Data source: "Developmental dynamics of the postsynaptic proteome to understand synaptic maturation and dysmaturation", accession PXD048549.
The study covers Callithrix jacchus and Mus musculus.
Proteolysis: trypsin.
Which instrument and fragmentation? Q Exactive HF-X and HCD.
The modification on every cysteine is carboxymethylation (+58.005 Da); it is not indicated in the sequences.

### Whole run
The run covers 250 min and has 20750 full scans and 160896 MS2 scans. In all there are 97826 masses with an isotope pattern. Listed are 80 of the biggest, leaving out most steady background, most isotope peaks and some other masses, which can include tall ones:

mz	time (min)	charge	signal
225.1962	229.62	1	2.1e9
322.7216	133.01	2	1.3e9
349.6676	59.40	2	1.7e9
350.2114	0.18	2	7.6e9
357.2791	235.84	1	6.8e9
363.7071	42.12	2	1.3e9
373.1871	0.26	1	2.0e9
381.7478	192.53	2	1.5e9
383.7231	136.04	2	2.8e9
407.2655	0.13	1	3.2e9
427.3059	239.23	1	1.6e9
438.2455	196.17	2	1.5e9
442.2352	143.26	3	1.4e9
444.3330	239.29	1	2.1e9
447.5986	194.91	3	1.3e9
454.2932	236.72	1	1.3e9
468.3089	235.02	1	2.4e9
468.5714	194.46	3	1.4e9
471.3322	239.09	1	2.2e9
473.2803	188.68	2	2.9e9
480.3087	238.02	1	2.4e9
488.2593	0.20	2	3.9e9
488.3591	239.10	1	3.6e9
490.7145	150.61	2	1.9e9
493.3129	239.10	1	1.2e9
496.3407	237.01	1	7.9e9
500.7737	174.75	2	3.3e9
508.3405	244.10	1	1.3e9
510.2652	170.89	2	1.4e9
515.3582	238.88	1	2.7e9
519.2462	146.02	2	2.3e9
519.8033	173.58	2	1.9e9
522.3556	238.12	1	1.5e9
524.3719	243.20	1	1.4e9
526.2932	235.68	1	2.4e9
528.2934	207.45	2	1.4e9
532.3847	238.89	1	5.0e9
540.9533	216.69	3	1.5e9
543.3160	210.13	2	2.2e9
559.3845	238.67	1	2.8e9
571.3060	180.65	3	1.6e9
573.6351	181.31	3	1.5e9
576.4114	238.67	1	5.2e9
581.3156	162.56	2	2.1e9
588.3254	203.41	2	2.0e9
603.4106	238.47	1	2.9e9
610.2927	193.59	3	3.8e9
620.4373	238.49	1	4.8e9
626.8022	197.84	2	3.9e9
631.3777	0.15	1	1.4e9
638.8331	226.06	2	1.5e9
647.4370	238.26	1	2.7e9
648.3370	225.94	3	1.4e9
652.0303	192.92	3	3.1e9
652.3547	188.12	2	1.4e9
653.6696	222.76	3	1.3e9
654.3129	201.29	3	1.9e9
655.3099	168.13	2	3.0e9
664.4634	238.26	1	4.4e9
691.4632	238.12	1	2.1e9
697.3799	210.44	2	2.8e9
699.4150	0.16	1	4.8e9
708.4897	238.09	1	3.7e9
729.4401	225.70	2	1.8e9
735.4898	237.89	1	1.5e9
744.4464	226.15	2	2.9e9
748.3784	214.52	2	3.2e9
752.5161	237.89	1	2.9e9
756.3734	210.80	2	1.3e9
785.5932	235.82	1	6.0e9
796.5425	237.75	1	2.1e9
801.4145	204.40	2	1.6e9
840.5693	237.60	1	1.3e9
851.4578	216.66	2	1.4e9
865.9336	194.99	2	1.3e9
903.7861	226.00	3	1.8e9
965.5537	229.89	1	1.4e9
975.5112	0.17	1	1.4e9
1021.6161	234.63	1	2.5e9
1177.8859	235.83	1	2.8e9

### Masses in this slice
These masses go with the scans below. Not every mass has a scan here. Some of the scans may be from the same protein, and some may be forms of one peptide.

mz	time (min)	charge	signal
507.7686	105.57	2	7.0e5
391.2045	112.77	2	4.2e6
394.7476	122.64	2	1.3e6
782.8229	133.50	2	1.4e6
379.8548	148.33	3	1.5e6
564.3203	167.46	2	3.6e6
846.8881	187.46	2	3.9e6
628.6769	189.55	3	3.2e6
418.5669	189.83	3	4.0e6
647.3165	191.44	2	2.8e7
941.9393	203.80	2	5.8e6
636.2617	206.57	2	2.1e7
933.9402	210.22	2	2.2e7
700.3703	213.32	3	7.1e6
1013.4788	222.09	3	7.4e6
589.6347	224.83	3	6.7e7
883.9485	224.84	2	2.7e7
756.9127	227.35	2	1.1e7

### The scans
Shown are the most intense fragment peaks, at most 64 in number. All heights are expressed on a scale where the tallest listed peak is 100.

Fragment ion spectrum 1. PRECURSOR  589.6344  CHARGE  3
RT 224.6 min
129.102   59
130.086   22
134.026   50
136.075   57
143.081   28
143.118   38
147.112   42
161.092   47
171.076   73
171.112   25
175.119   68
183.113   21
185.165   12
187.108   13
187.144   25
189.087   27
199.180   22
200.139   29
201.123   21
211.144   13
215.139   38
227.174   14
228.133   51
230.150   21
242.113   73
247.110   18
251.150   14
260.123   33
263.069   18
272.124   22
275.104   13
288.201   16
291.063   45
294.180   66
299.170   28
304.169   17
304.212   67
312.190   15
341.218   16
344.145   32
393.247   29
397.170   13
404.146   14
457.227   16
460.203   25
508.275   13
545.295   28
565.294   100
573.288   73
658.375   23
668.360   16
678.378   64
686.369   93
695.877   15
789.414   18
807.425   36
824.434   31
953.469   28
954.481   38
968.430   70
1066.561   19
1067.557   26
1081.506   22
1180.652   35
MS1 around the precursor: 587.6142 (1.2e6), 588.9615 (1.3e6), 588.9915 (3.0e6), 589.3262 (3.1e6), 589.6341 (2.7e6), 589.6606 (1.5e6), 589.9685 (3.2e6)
Rank 1: TKDDIIICEIGDVFK
Estimated confidence: 0.99
Matched peaks:
y1: 147.112
y2: 294.180
y3: 393.247
y4: 508.275
y5: 565.294
y6: 678.378
y7: 807.425
y8: 968.430
y9: 1081.506
b2: 230.150
b4: 460.203
b5: 573.288
b6: 686.369
y1-H2O: 129.102
y1-NH3: 130.086
y7-H2O: 789.414
b6-H2O: 668.360
a5: 545.295
a6: 658.375
int. GDV: 272.124
int. DDI: 344.145
int. ICE: 404.146
int. DDII: 457.227

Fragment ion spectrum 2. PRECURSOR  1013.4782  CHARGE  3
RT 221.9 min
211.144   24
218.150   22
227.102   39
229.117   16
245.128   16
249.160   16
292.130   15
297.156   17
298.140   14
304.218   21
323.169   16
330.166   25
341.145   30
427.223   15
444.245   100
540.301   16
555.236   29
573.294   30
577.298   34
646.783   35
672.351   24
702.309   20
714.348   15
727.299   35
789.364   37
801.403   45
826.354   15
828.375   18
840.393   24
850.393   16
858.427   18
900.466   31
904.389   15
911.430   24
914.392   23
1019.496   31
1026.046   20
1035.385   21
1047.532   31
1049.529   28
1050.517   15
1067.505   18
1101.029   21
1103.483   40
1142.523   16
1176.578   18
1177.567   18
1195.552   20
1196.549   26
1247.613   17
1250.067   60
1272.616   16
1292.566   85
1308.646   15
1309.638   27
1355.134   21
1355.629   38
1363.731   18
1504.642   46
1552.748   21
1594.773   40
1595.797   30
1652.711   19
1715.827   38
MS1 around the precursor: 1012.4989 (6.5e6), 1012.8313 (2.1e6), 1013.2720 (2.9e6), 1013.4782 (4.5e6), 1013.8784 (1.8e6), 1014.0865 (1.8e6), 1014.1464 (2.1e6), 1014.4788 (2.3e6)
Rank 1: SLEPLPSSGPDFGGLGEEAEFVEVEPEAK plus a sodium ion in place of a proton (+21.982 Da), site not determined
Estimated confidence: 0.40
Matched peaks:
y2: 218.150
y4: 444.245
y5: 573.294
y6: 672.351
y7: 801.403
y8: 900.466
y9: 1047.532
y10: 1176.578
y11: 1247.613
y24²⁺: 1250.067
y26²⁺: 1355.134
b3: 330.166
b4: 427.223
b5: 540.301
y16-NH3: 1715.827
int. PEA: 298.140
y26²⁺ isotope: 1355.629

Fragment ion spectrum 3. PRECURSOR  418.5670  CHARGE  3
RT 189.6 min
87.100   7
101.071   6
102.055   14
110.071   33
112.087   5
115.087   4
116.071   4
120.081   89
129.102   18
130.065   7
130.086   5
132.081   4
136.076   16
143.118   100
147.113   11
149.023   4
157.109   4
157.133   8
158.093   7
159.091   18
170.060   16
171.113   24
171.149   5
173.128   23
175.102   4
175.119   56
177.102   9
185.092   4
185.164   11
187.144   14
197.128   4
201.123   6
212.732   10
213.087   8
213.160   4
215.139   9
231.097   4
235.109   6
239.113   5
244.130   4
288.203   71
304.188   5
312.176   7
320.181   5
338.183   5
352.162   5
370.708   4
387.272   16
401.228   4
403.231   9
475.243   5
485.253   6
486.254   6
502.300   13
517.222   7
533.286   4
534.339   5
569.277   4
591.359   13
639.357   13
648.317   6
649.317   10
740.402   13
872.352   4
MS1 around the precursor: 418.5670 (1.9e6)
Rank 1: GLETLTHVDLR
Estimated confidence: 0.99
Matched peaks:
y1: 175.119
y2: 288.203
y3: 403.231
y4: 502.300
y5: 639.357
y5²⁺: 320.181
y6: 740.402
y6²⁺: 370.708
b2: 171.113
y1-H2O: 157.109
y1-NH3: 158.093
y9-H2O²⁺: 533.286
a2: 143.118
int. TL-CO: 187.144
int. TL-H2O: 197.128
int. ET-H2O: 213.087
int. TL: 215.139
int. ET: 231.097
int. TH: 239.113
int. THV: 338.183
int. HVD: 352.162
E immonium: 102.055
H immonium: 110.071
R-NH3 immonium: 112.087
Likely co-fragmented peptide: KDSEGFGFVLR, 3+, precursor 418.89. Ions: b2 244.130, y3 387.272, b5 517.222, y4 534.339, y5 591.359

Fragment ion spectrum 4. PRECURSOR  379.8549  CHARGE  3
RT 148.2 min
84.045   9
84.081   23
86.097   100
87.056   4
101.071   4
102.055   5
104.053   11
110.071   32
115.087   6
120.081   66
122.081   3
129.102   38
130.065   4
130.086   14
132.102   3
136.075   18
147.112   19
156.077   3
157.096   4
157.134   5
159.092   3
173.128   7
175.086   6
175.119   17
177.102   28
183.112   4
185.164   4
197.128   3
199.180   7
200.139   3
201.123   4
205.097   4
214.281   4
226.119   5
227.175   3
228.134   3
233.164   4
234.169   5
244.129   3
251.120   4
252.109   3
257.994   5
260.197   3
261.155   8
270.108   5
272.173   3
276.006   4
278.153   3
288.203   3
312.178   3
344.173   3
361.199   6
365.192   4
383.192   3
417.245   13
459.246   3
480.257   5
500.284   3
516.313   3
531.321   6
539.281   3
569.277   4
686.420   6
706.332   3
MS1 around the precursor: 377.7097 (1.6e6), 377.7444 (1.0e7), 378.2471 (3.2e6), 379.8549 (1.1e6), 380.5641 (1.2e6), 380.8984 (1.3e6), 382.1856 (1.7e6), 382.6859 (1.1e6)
Rank 1: GFLNHYQMK
Estimated confidence: 0.65
Matched peaks:
y1: 147.112
y2: 278.153
y5: 706.332
b2: 205.097
b5: 569.277
y1-H2O: 129.102
y1-NH3: 130.086
a2: 177.102
int. LN-CO: 200.139
int. LN: 228.134
int. NH: 252.109
int. LNH: 365.192
Q-NH3 immonium: 84.045
K-NH3 immonium: 84.081
L/I immonium: 86.097
N immonium: 87.056
Q immonium: 101.071
M immonium: 104.053
H immonium: 110.071
F immonium: 120.081
Y immonium: 136.075

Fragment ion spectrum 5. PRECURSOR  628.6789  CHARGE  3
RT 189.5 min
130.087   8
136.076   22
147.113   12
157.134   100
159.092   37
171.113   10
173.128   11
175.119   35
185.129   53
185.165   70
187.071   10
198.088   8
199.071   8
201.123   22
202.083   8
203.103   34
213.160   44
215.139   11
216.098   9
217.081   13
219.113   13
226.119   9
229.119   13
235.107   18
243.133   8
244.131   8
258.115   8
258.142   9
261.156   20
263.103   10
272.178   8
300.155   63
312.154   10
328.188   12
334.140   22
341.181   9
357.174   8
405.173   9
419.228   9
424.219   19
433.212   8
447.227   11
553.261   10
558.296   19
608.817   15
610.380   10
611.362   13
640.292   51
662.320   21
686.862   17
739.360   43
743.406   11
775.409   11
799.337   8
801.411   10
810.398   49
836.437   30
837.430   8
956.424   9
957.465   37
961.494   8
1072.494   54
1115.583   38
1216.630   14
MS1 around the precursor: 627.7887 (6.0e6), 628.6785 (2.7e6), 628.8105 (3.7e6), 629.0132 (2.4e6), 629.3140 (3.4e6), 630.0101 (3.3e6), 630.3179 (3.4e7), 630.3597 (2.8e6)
Rank 1: VLADLGVTPDKITNSGQR
Estimated confidence: 0.99
Matched peaks:
y1: 175.119
y4: 447.227
y6: 662.320
y7: 775.409
y10: 1115.583
y10²⁺: 558.296
y11: 1216.630
y11²⁺: 608.817
y13²⁺: 686.862
y14²⁺: 743.406
y16²⁺: 836.437
b2: 213.160
a2: 185.165
int. PDK: 341.181
Likely co-fragmented peptide: ALDFAVSEYNK, 2+, precursor 628.81. Ions: y1 147.113, b2 185.129, y2 261.156, b3 300.155, y3 424.219, y4 553.261, y5 640.292, y6 739.360, y7 810.398, y8 957.465, y9 1072.494

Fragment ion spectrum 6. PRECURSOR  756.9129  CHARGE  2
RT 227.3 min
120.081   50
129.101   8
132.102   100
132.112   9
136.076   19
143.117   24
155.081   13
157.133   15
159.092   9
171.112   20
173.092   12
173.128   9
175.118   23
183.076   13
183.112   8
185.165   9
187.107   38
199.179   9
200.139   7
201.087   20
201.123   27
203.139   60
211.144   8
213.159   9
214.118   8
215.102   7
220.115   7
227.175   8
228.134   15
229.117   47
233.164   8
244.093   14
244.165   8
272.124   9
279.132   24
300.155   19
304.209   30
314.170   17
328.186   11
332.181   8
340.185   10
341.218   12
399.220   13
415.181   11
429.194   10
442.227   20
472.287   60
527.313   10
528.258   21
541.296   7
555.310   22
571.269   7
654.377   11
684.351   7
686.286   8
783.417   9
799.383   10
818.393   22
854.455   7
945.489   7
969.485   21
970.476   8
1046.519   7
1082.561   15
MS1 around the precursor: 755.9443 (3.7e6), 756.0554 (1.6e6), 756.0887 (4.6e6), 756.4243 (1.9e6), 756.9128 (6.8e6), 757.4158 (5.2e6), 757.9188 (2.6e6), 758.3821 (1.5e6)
Rank 1: GLIDGVVEADLVEAL
Estimated confidence: 0.99
Matched peaks:
y1: 132.102
y2: 203.139
y3: 332.181
b2: 171.112
b4: 399.220
b6: 555.310
b7: 654.377
b8: 783.417
b9: 854.455
b10: 969.485
b11: 1082.561
y3-H2O: 314.170
a2: 143.117
a6: 527.313
int. DGV: 272.124
int. VEA: 300.155
int. VVE: 328.186
int. VEAD: 415.181
int. EADL: 429.194

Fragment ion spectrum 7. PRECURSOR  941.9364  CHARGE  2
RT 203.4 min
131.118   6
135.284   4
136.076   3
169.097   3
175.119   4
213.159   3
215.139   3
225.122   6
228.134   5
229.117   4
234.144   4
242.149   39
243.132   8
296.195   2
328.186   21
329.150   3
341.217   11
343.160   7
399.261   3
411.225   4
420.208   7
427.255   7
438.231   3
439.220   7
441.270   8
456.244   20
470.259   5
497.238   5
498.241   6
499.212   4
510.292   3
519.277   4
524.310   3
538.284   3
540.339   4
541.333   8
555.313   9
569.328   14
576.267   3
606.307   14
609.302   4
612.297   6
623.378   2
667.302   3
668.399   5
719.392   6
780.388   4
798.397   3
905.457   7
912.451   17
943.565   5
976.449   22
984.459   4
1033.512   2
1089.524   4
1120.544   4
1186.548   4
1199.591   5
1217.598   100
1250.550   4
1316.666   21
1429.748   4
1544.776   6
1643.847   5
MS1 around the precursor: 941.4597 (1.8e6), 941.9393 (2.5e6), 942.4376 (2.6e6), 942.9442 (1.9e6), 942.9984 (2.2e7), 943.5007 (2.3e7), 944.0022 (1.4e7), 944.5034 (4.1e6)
Rank 1: LELNYCIPM[Oxidation]GVQTGDR
Estimated confidence: 0.90
Matched peaks:
y1: 175.119
y5: 576.267
y9: 976.449
y10: 1089.524
y11: 1250.550
b2: 243.132
b4: 470.259
y9-CH4SO: 912.451
y11-CH4SO: 1186.548
b2-H2O: 225.122
a2: 215.139
Y immonium: 136.076

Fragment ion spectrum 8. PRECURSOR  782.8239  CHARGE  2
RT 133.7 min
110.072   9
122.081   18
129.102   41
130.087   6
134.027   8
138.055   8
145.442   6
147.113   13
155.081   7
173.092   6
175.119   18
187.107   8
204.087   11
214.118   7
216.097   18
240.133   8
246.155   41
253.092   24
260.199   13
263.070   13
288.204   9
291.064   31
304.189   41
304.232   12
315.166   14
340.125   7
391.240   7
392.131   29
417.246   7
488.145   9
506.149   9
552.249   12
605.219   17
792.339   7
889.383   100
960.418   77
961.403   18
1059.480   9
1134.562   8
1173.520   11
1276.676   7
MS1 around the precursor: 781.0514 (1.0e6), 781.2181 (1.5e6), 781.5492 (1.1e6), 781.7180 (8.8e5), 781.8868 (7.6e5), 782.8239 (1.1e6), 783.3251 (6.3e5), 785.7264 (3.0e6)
Rank 1: CETNVAPNCGVDAR
Estimated confidence: 0.99
Matched peaks:
y1: 175.119
y2: 246.155
y7: 792.339
y8: 889.383
y9: 960.418
y10: 1059.480
y11: 1173.520
b2: 291.064
b4: 506.149
b5: 605.219
b4-H2O: 488.145
a1: 134.027
a2: 263.070
int. NV: 214.118
int. TN: 216.097
int. TNV: 315.166

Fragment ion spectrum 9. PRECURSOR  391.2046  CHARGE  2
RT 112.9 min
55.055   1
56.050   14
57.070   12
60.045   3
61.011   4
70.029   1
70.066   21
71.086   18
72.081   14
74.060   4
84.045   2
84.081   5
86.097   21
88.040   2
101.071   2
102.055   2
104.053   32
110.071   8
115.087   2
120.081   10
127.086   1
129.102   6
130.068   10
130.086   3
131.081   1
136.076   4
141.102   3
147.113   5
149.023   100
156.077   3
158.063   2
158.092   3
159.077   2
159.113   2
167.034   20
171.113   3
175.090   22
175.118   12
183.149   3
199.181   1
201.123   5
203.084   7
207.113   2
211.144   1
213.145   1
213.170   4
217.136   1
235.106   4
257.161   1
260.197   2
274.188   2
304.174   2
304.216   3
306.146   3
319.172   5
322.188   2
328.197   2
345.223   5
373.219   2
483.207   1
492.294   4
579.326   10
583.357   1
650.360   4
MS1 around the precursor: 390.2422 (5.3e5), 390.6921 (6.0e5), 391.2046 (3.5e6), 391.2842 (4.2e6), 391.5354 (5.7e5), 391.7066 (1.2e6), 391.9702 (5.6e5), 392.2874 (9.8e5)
Rank 1: MASFAVR
Estimated confidence: 0.95
Matched peaks:
y1: 175.118
y2: 274.188
y3: 345.223
y4: 492.294
y5: 579.326
y6: 650.360
b2: 203.084
y1-NH3: 158.092
y2-NH3: 257.161
y3-NH3: 328.197
a2: 175.090
int. ASF: 306.146
S immonium: 60.045
V immonium: 72.081
M immonium: 104.053
F immonium: 120.081

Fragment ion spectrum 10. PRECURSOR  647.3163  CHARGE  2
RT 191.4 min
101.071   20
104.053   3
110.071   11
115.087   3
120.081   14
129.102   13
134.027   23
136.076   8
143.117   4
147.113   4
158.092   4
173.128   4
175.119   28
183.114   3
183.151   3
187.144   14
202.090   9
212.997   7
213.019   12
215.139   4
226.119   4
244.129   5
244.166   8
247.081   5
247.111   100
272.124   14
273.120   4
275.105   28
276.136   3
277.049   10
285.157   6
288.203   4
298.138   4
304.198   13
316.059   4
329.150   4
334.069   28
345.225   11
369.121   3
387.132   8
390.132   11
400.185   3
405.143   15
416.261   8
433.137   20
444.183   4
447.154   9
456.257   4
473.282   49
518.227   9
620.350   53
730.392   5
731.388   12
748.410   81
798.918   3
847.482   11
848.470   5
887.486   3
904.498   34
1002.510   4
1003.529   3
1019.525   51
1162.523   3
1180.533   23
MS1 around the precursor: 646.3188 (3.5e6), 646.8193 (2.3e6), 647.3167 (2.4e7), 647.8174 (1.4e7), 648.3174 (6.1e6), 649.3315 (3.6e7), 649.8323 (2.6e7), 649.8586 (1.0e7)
Rank 1: ICDGVQFGAGIR
Estimated confidence: 0.99
Matched peaks:
y1: 175.119
y2: 288.203
y3: 345.225
y4: 416.261
y5: 473.282
y6: 620.350
y7: 748.410
y8: 847.482
y9: 904.498
y10: 1019.525
y11: 1180.533
b2: 275.105
b3: 390.132
b4: 447.154
y1-NH3: 158.092
y5-NH3: 456.257
y7-NH3: 731.388
y11-H2O: 1162.523
a2: 247.111
int. DGV: 272.124
int. QF: 276.136
int. CD: 277.049
int. GVQ: 285.157
int. CDG: 334.069
int. DGVQ: 400.185
int. CDGV: 433.137
Q immonium: 101.071
F immonium: 120.081

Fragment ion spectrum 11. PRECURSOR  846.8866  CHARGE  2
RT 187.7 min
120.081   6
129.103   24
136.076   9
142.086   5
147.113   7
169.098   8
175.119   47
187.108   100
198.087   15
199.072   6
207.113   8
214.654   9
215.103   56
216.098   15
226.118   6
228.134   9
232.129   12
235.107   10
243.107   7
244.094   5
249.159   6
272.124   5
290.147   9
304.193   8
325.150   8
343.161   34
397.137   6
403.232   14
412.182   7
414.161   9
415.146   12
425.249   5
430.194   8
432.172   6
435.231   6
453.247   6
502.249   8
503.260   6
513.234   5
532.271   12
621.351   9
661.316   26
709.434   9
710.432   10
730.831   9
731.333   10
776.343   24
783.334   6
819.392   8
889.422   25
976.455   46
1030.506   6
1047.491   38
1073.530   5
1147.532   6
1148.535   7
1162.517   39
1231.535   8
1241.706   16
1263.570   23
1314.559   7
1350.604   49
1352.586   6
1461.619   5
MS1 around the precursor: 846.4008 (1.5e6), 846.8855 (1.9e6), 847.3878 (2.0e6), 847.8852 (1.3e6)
Rank 1: DVQSTDASLDEELDR
Estimated confidence: 0.90
Matched peaks:
y1: 175.119
y2: 290.147
y3: 403.232
y4: 532.271
y5: 661.316
y6: 776.343
y7: 889.422
y8: 976.455
y9: 1047.491
y10: 1162.517
y11: 1263.570
y12: 1350.604
b2: 215.103
b3: 343.161
b4: 430.194
y13-NH3: 1461.619
y13-H2O²⁺: 730.831
b3-H2O: 325.150
b4-H2O: 412.182
b5-H2O: 513.234
a2: 187.108
int. QS-H2O: 198.087
int. QS: 216.098
int. VQ: 228.134
int. QSTD: 432.172
y13-H2O²⁺ isotope: 731.333

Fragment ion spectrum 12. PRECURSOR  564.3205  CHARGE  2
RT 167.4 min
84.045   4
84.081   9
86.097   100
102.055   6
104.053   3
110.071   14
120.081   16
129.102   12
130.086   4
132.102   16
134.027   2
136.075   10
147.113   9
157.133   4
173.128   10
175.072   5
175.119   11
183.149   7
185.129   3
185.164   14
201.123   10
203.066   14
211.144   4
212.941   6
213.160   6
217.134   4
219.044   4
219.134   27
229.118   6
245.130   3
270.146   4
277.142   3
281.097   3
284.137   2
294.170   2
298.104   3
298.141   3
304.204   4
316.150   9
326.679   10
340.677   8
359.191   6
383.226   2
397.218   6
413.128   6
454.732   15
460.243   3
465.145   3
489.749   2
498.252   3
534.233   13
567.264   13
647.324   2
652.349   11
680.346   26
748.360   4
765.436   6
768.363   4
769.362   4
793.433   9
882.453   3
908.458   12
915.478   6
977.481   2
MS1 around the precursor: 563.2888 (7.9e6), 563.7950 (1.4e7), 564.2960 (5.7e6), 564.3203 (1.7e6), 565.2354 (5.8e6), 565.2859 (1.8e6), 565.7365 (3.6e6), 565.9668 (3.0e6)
Relative to scan 5, this peptide measures about 756.39 Da lighter. Shared peaks include scan 5's b2. Shifted by that mass: that scan's y10 to 359.191 (y3 here), y11 to 460.243 (y4 here).
Rank 1: VLADLGVTPDK
Estimated confidence: 0.90
Matched peaks:
y1: 147.113
y3: 359.191
y4: 460.243
y9: 915.478
b2: 213.160
y1-H2O: 129.102
y1-NH3: 130.086
a2: 185.164
K-NH3 immonium: 84.081
L/I immonium: 86.097

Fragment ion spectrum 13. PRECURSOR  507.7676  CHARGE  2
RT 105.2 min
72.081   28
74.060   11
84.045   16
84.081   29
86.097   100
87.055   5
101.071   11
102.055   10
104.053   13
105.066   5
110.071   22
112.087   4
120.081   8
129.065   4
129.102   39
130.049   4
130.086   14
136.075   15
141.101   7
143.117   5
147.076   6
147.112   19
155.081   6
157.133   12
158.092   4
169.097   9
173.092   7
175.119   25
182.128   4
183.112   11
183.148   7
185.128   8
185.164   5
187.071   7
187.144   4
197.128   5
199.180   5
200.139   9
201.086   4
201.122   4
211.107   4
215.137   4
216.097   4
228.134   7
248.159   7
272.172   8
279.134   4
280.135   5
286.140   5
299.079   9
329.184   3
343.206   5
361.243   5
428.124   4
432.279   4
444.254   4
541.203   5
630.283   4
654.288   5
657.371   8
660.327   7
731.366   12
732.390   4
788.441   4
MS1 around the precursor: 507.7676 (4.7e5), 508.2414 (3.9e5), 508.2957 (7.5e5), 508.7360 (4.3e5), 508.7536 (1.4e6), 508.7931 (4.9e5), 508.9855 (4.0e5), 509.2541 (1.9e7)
Rank 1: CHELIITK
Estimated confidence: 0.99
Matched peaks:
y1: 147.112
y2: 248.159
y3: 361.243
b2: 299.079
b3: 428.124
b4: 541.203
b5: 654.288
y1-H2O: 129.102
y1-NH3: 130.086
T immonium: 74.060
E-H2O immonium: 84.045
K-NH3 immonium: 84.081
L/I immonium: 86.097
E immonium: 102.055
H immonium: 110.071

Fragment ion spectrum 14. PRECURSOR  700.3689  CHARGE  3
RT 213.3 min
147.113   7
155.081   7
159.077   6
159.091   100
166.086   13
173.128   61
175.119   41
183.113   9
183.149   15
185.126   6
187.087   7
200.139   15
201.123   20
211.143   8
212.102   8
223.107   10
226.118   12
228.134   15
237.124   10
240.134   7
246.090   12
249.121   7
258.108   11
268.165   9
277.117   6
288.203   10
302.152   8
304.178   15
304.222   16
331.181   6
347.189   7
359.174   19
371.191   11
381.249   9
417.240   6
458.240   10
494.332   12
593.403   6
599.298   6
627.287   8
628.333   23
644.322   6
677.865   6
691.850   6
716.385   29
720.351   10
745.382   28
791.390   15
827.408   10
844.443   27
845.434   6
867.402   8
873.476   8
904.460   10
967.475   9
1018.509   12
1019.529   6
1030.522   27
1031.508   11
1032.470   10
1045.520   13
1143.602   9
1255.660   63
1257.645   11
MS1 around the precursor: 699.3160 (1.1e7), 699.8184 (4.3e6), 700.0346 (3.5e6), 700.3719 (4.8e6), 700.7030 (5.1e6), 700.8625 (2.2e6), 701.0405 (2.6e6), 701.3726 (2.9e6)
Rank 1: SLWGGMLVPIGDKPSSIADR
Estimated confidence: 0.90
Matched peaks:
y1: 175.119
y8: 873.476
y10: 1045.520
y12: 1255.660
y12²⁺: 628.333
b2: 201.123
b7: 745.382
b8: 844.443
b13²⁺: 677.865
b2-H2O: 183.113
a2: 173.128
int. PI-CO: 183.149
int. IA: 185.126
int. PI: 211.143
int. GGM: 246.090
int. PIG: 268.165
int. GML: 302.152
int. GGML: 359.174
W immonium: 159.091

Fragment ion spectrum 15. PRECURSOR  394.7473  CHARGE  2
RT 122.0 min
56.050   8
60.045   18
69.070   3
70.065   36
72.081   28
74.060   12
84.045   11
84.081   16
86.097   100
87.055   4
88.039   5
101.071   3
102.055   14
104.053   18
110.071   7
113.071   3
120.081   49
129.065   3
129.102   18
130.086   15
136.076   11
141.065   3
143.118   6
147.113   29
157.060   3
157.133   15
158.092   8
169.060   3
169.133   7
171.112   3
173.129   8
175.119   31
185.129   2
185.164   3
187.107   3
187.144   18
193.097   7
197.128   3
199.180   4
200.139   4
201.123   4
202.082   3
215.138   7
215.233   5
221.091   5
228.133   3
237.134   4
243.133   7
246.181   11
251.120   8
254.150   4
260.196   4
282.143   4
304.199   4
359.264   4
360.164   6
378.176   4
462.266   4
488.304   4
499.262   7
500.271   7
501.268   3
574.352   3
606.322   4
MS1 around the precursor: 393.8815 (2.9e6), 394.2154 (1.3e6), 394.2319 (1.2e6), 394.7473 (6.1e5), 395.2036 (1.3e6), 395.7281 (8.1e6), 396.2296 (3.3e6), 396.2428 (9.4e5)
Rank 1: unknown

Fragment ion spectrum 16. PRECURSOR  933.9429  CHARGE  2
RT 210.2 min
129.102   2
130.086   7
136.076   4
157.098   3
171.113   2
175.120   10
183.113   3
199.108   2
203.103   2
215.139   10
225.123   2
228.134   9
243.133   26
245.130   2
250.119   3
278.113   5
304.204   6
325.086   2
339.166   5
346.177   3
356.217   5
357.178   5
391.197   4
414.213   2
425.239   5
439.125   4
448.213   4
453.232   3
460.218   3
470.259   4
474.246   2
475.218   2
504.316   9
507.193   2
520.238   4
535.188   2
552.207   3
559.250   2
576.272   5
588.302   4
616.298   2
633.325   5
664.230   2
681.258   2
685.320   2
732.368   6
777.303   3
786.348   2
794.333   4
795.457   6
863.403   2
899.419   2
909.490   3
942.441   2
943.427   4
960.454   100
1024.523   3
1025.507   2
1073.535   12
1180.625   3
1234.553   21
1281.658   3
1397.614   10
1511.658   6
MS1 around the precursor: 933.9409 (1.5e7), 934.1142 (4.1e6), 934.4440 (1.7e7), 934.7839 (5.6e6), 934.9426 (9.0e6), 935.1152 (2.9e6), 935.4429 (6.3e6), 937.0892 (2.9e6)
Against scan 7, this peptide measures about 15.99 Da lighter. Shared peaks include scan 7's b2, b4, y1 and y5. Moved by the same mass: scan 7's y9 to 960.454, y10 to 1073.535, y11 to 1234.553.
Rank 1: LELNYCIPMGVQTGDR
Estimated confidence: 0.99
Matched peaks:
y1: 175.120
y4: 448.213
y5: 576.272
y7: 732.368
y8: 863.403
y9: 960.454
y10: 1073.535
y11: 1234.553
y12: 1397.614
y13: 1511.658
b2: 243.133
b3: 356.217
b4: 470.259
b5: 633.325
b6: 794.333
y5-NH3: 559.250
y9-H2O: 942.441
y9-NH3: 943.427
b2-H2O: 225.123
b4-NH3: 453.232
b5-NH3: 616.298
b6-NH3: 777.303
a2: 215.139
int. GV-CO: 129.102
int. GV: 157.098
int. LN: 228.134
int. NY-CO: 250.119
int. NY: 278.113
int. YC: 325.086
int. ELN-H2O: 339.166
int. ELN: 357.178
int. LNY: 391.197
int. NYC: 439.125
int. ELNY: 520.238
int. LNYC: 552.207
Y immonium: 136.076

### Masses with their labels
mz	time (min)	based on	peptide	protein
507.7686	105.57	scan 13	CHELIITK	Prkce
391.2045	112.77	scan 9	MASFAVR	SAMM50
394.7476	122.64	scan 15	unknown	-
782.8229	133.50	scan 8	CETNVAPNCGVDAR	Prkce
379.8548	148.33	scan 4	GFLNHYQMK (uncertain)	HNRNPL, if the peptide is right
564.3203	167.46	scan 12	VLADLGVTPDK	Prkce
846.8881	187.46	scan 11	DVQSTDASLDEELDR	STOML2
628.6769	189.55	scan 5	VLADLGVTPDKITNSGQR	Prkce
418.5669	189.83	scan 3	GLETLTHVDLR	LGI4
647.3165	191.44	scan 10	ICDGVQFGAGIR	SAMM50
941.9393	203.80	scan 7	LELNYCIPM[Oxidation]GVQTGDR	SAMM50
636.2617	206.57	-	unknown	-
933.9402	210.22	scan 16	LELNYCIPMGVQTGDR	SAMM50
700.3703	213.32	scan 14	SLWGGMLVPIGDKPSSIADR	SAMM50
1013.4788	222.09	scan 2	SLEPLPSSGPDFGGLGEEAEFVEVEPEAK and a sodium ion in place of a proton (+21.982 Da), position not fixed by the fragments (only a guess)	SAMM50, if the peptide is right
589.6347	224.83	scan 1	TKDDIIICEIGDVFK	SAMM50
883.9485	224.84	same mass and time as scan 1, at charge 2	TKDDIIICEIGDVFK	SAMM50
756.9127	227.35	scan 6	GLIDGVVEADLVEAL	HNRNPL

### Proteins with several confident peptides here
- Scans 1, 7, 9, 10, 14 and 16: 5 peptides of Sorting and assembly machinery component 50 homolog (SAMM50, U3CHF9). These scans cover residues 58-72, 241-247, 317-336 and 440-467 of its 469 residues. Scan 2 may belong here too.
- Scans 5, 8, 12 and 13: 4 peptides of Protein kinase C epsilon type (Prkce, P16054, Mus musculus). These scans cover residues 212-219, 284-297 and 302-319 of its 737 residues.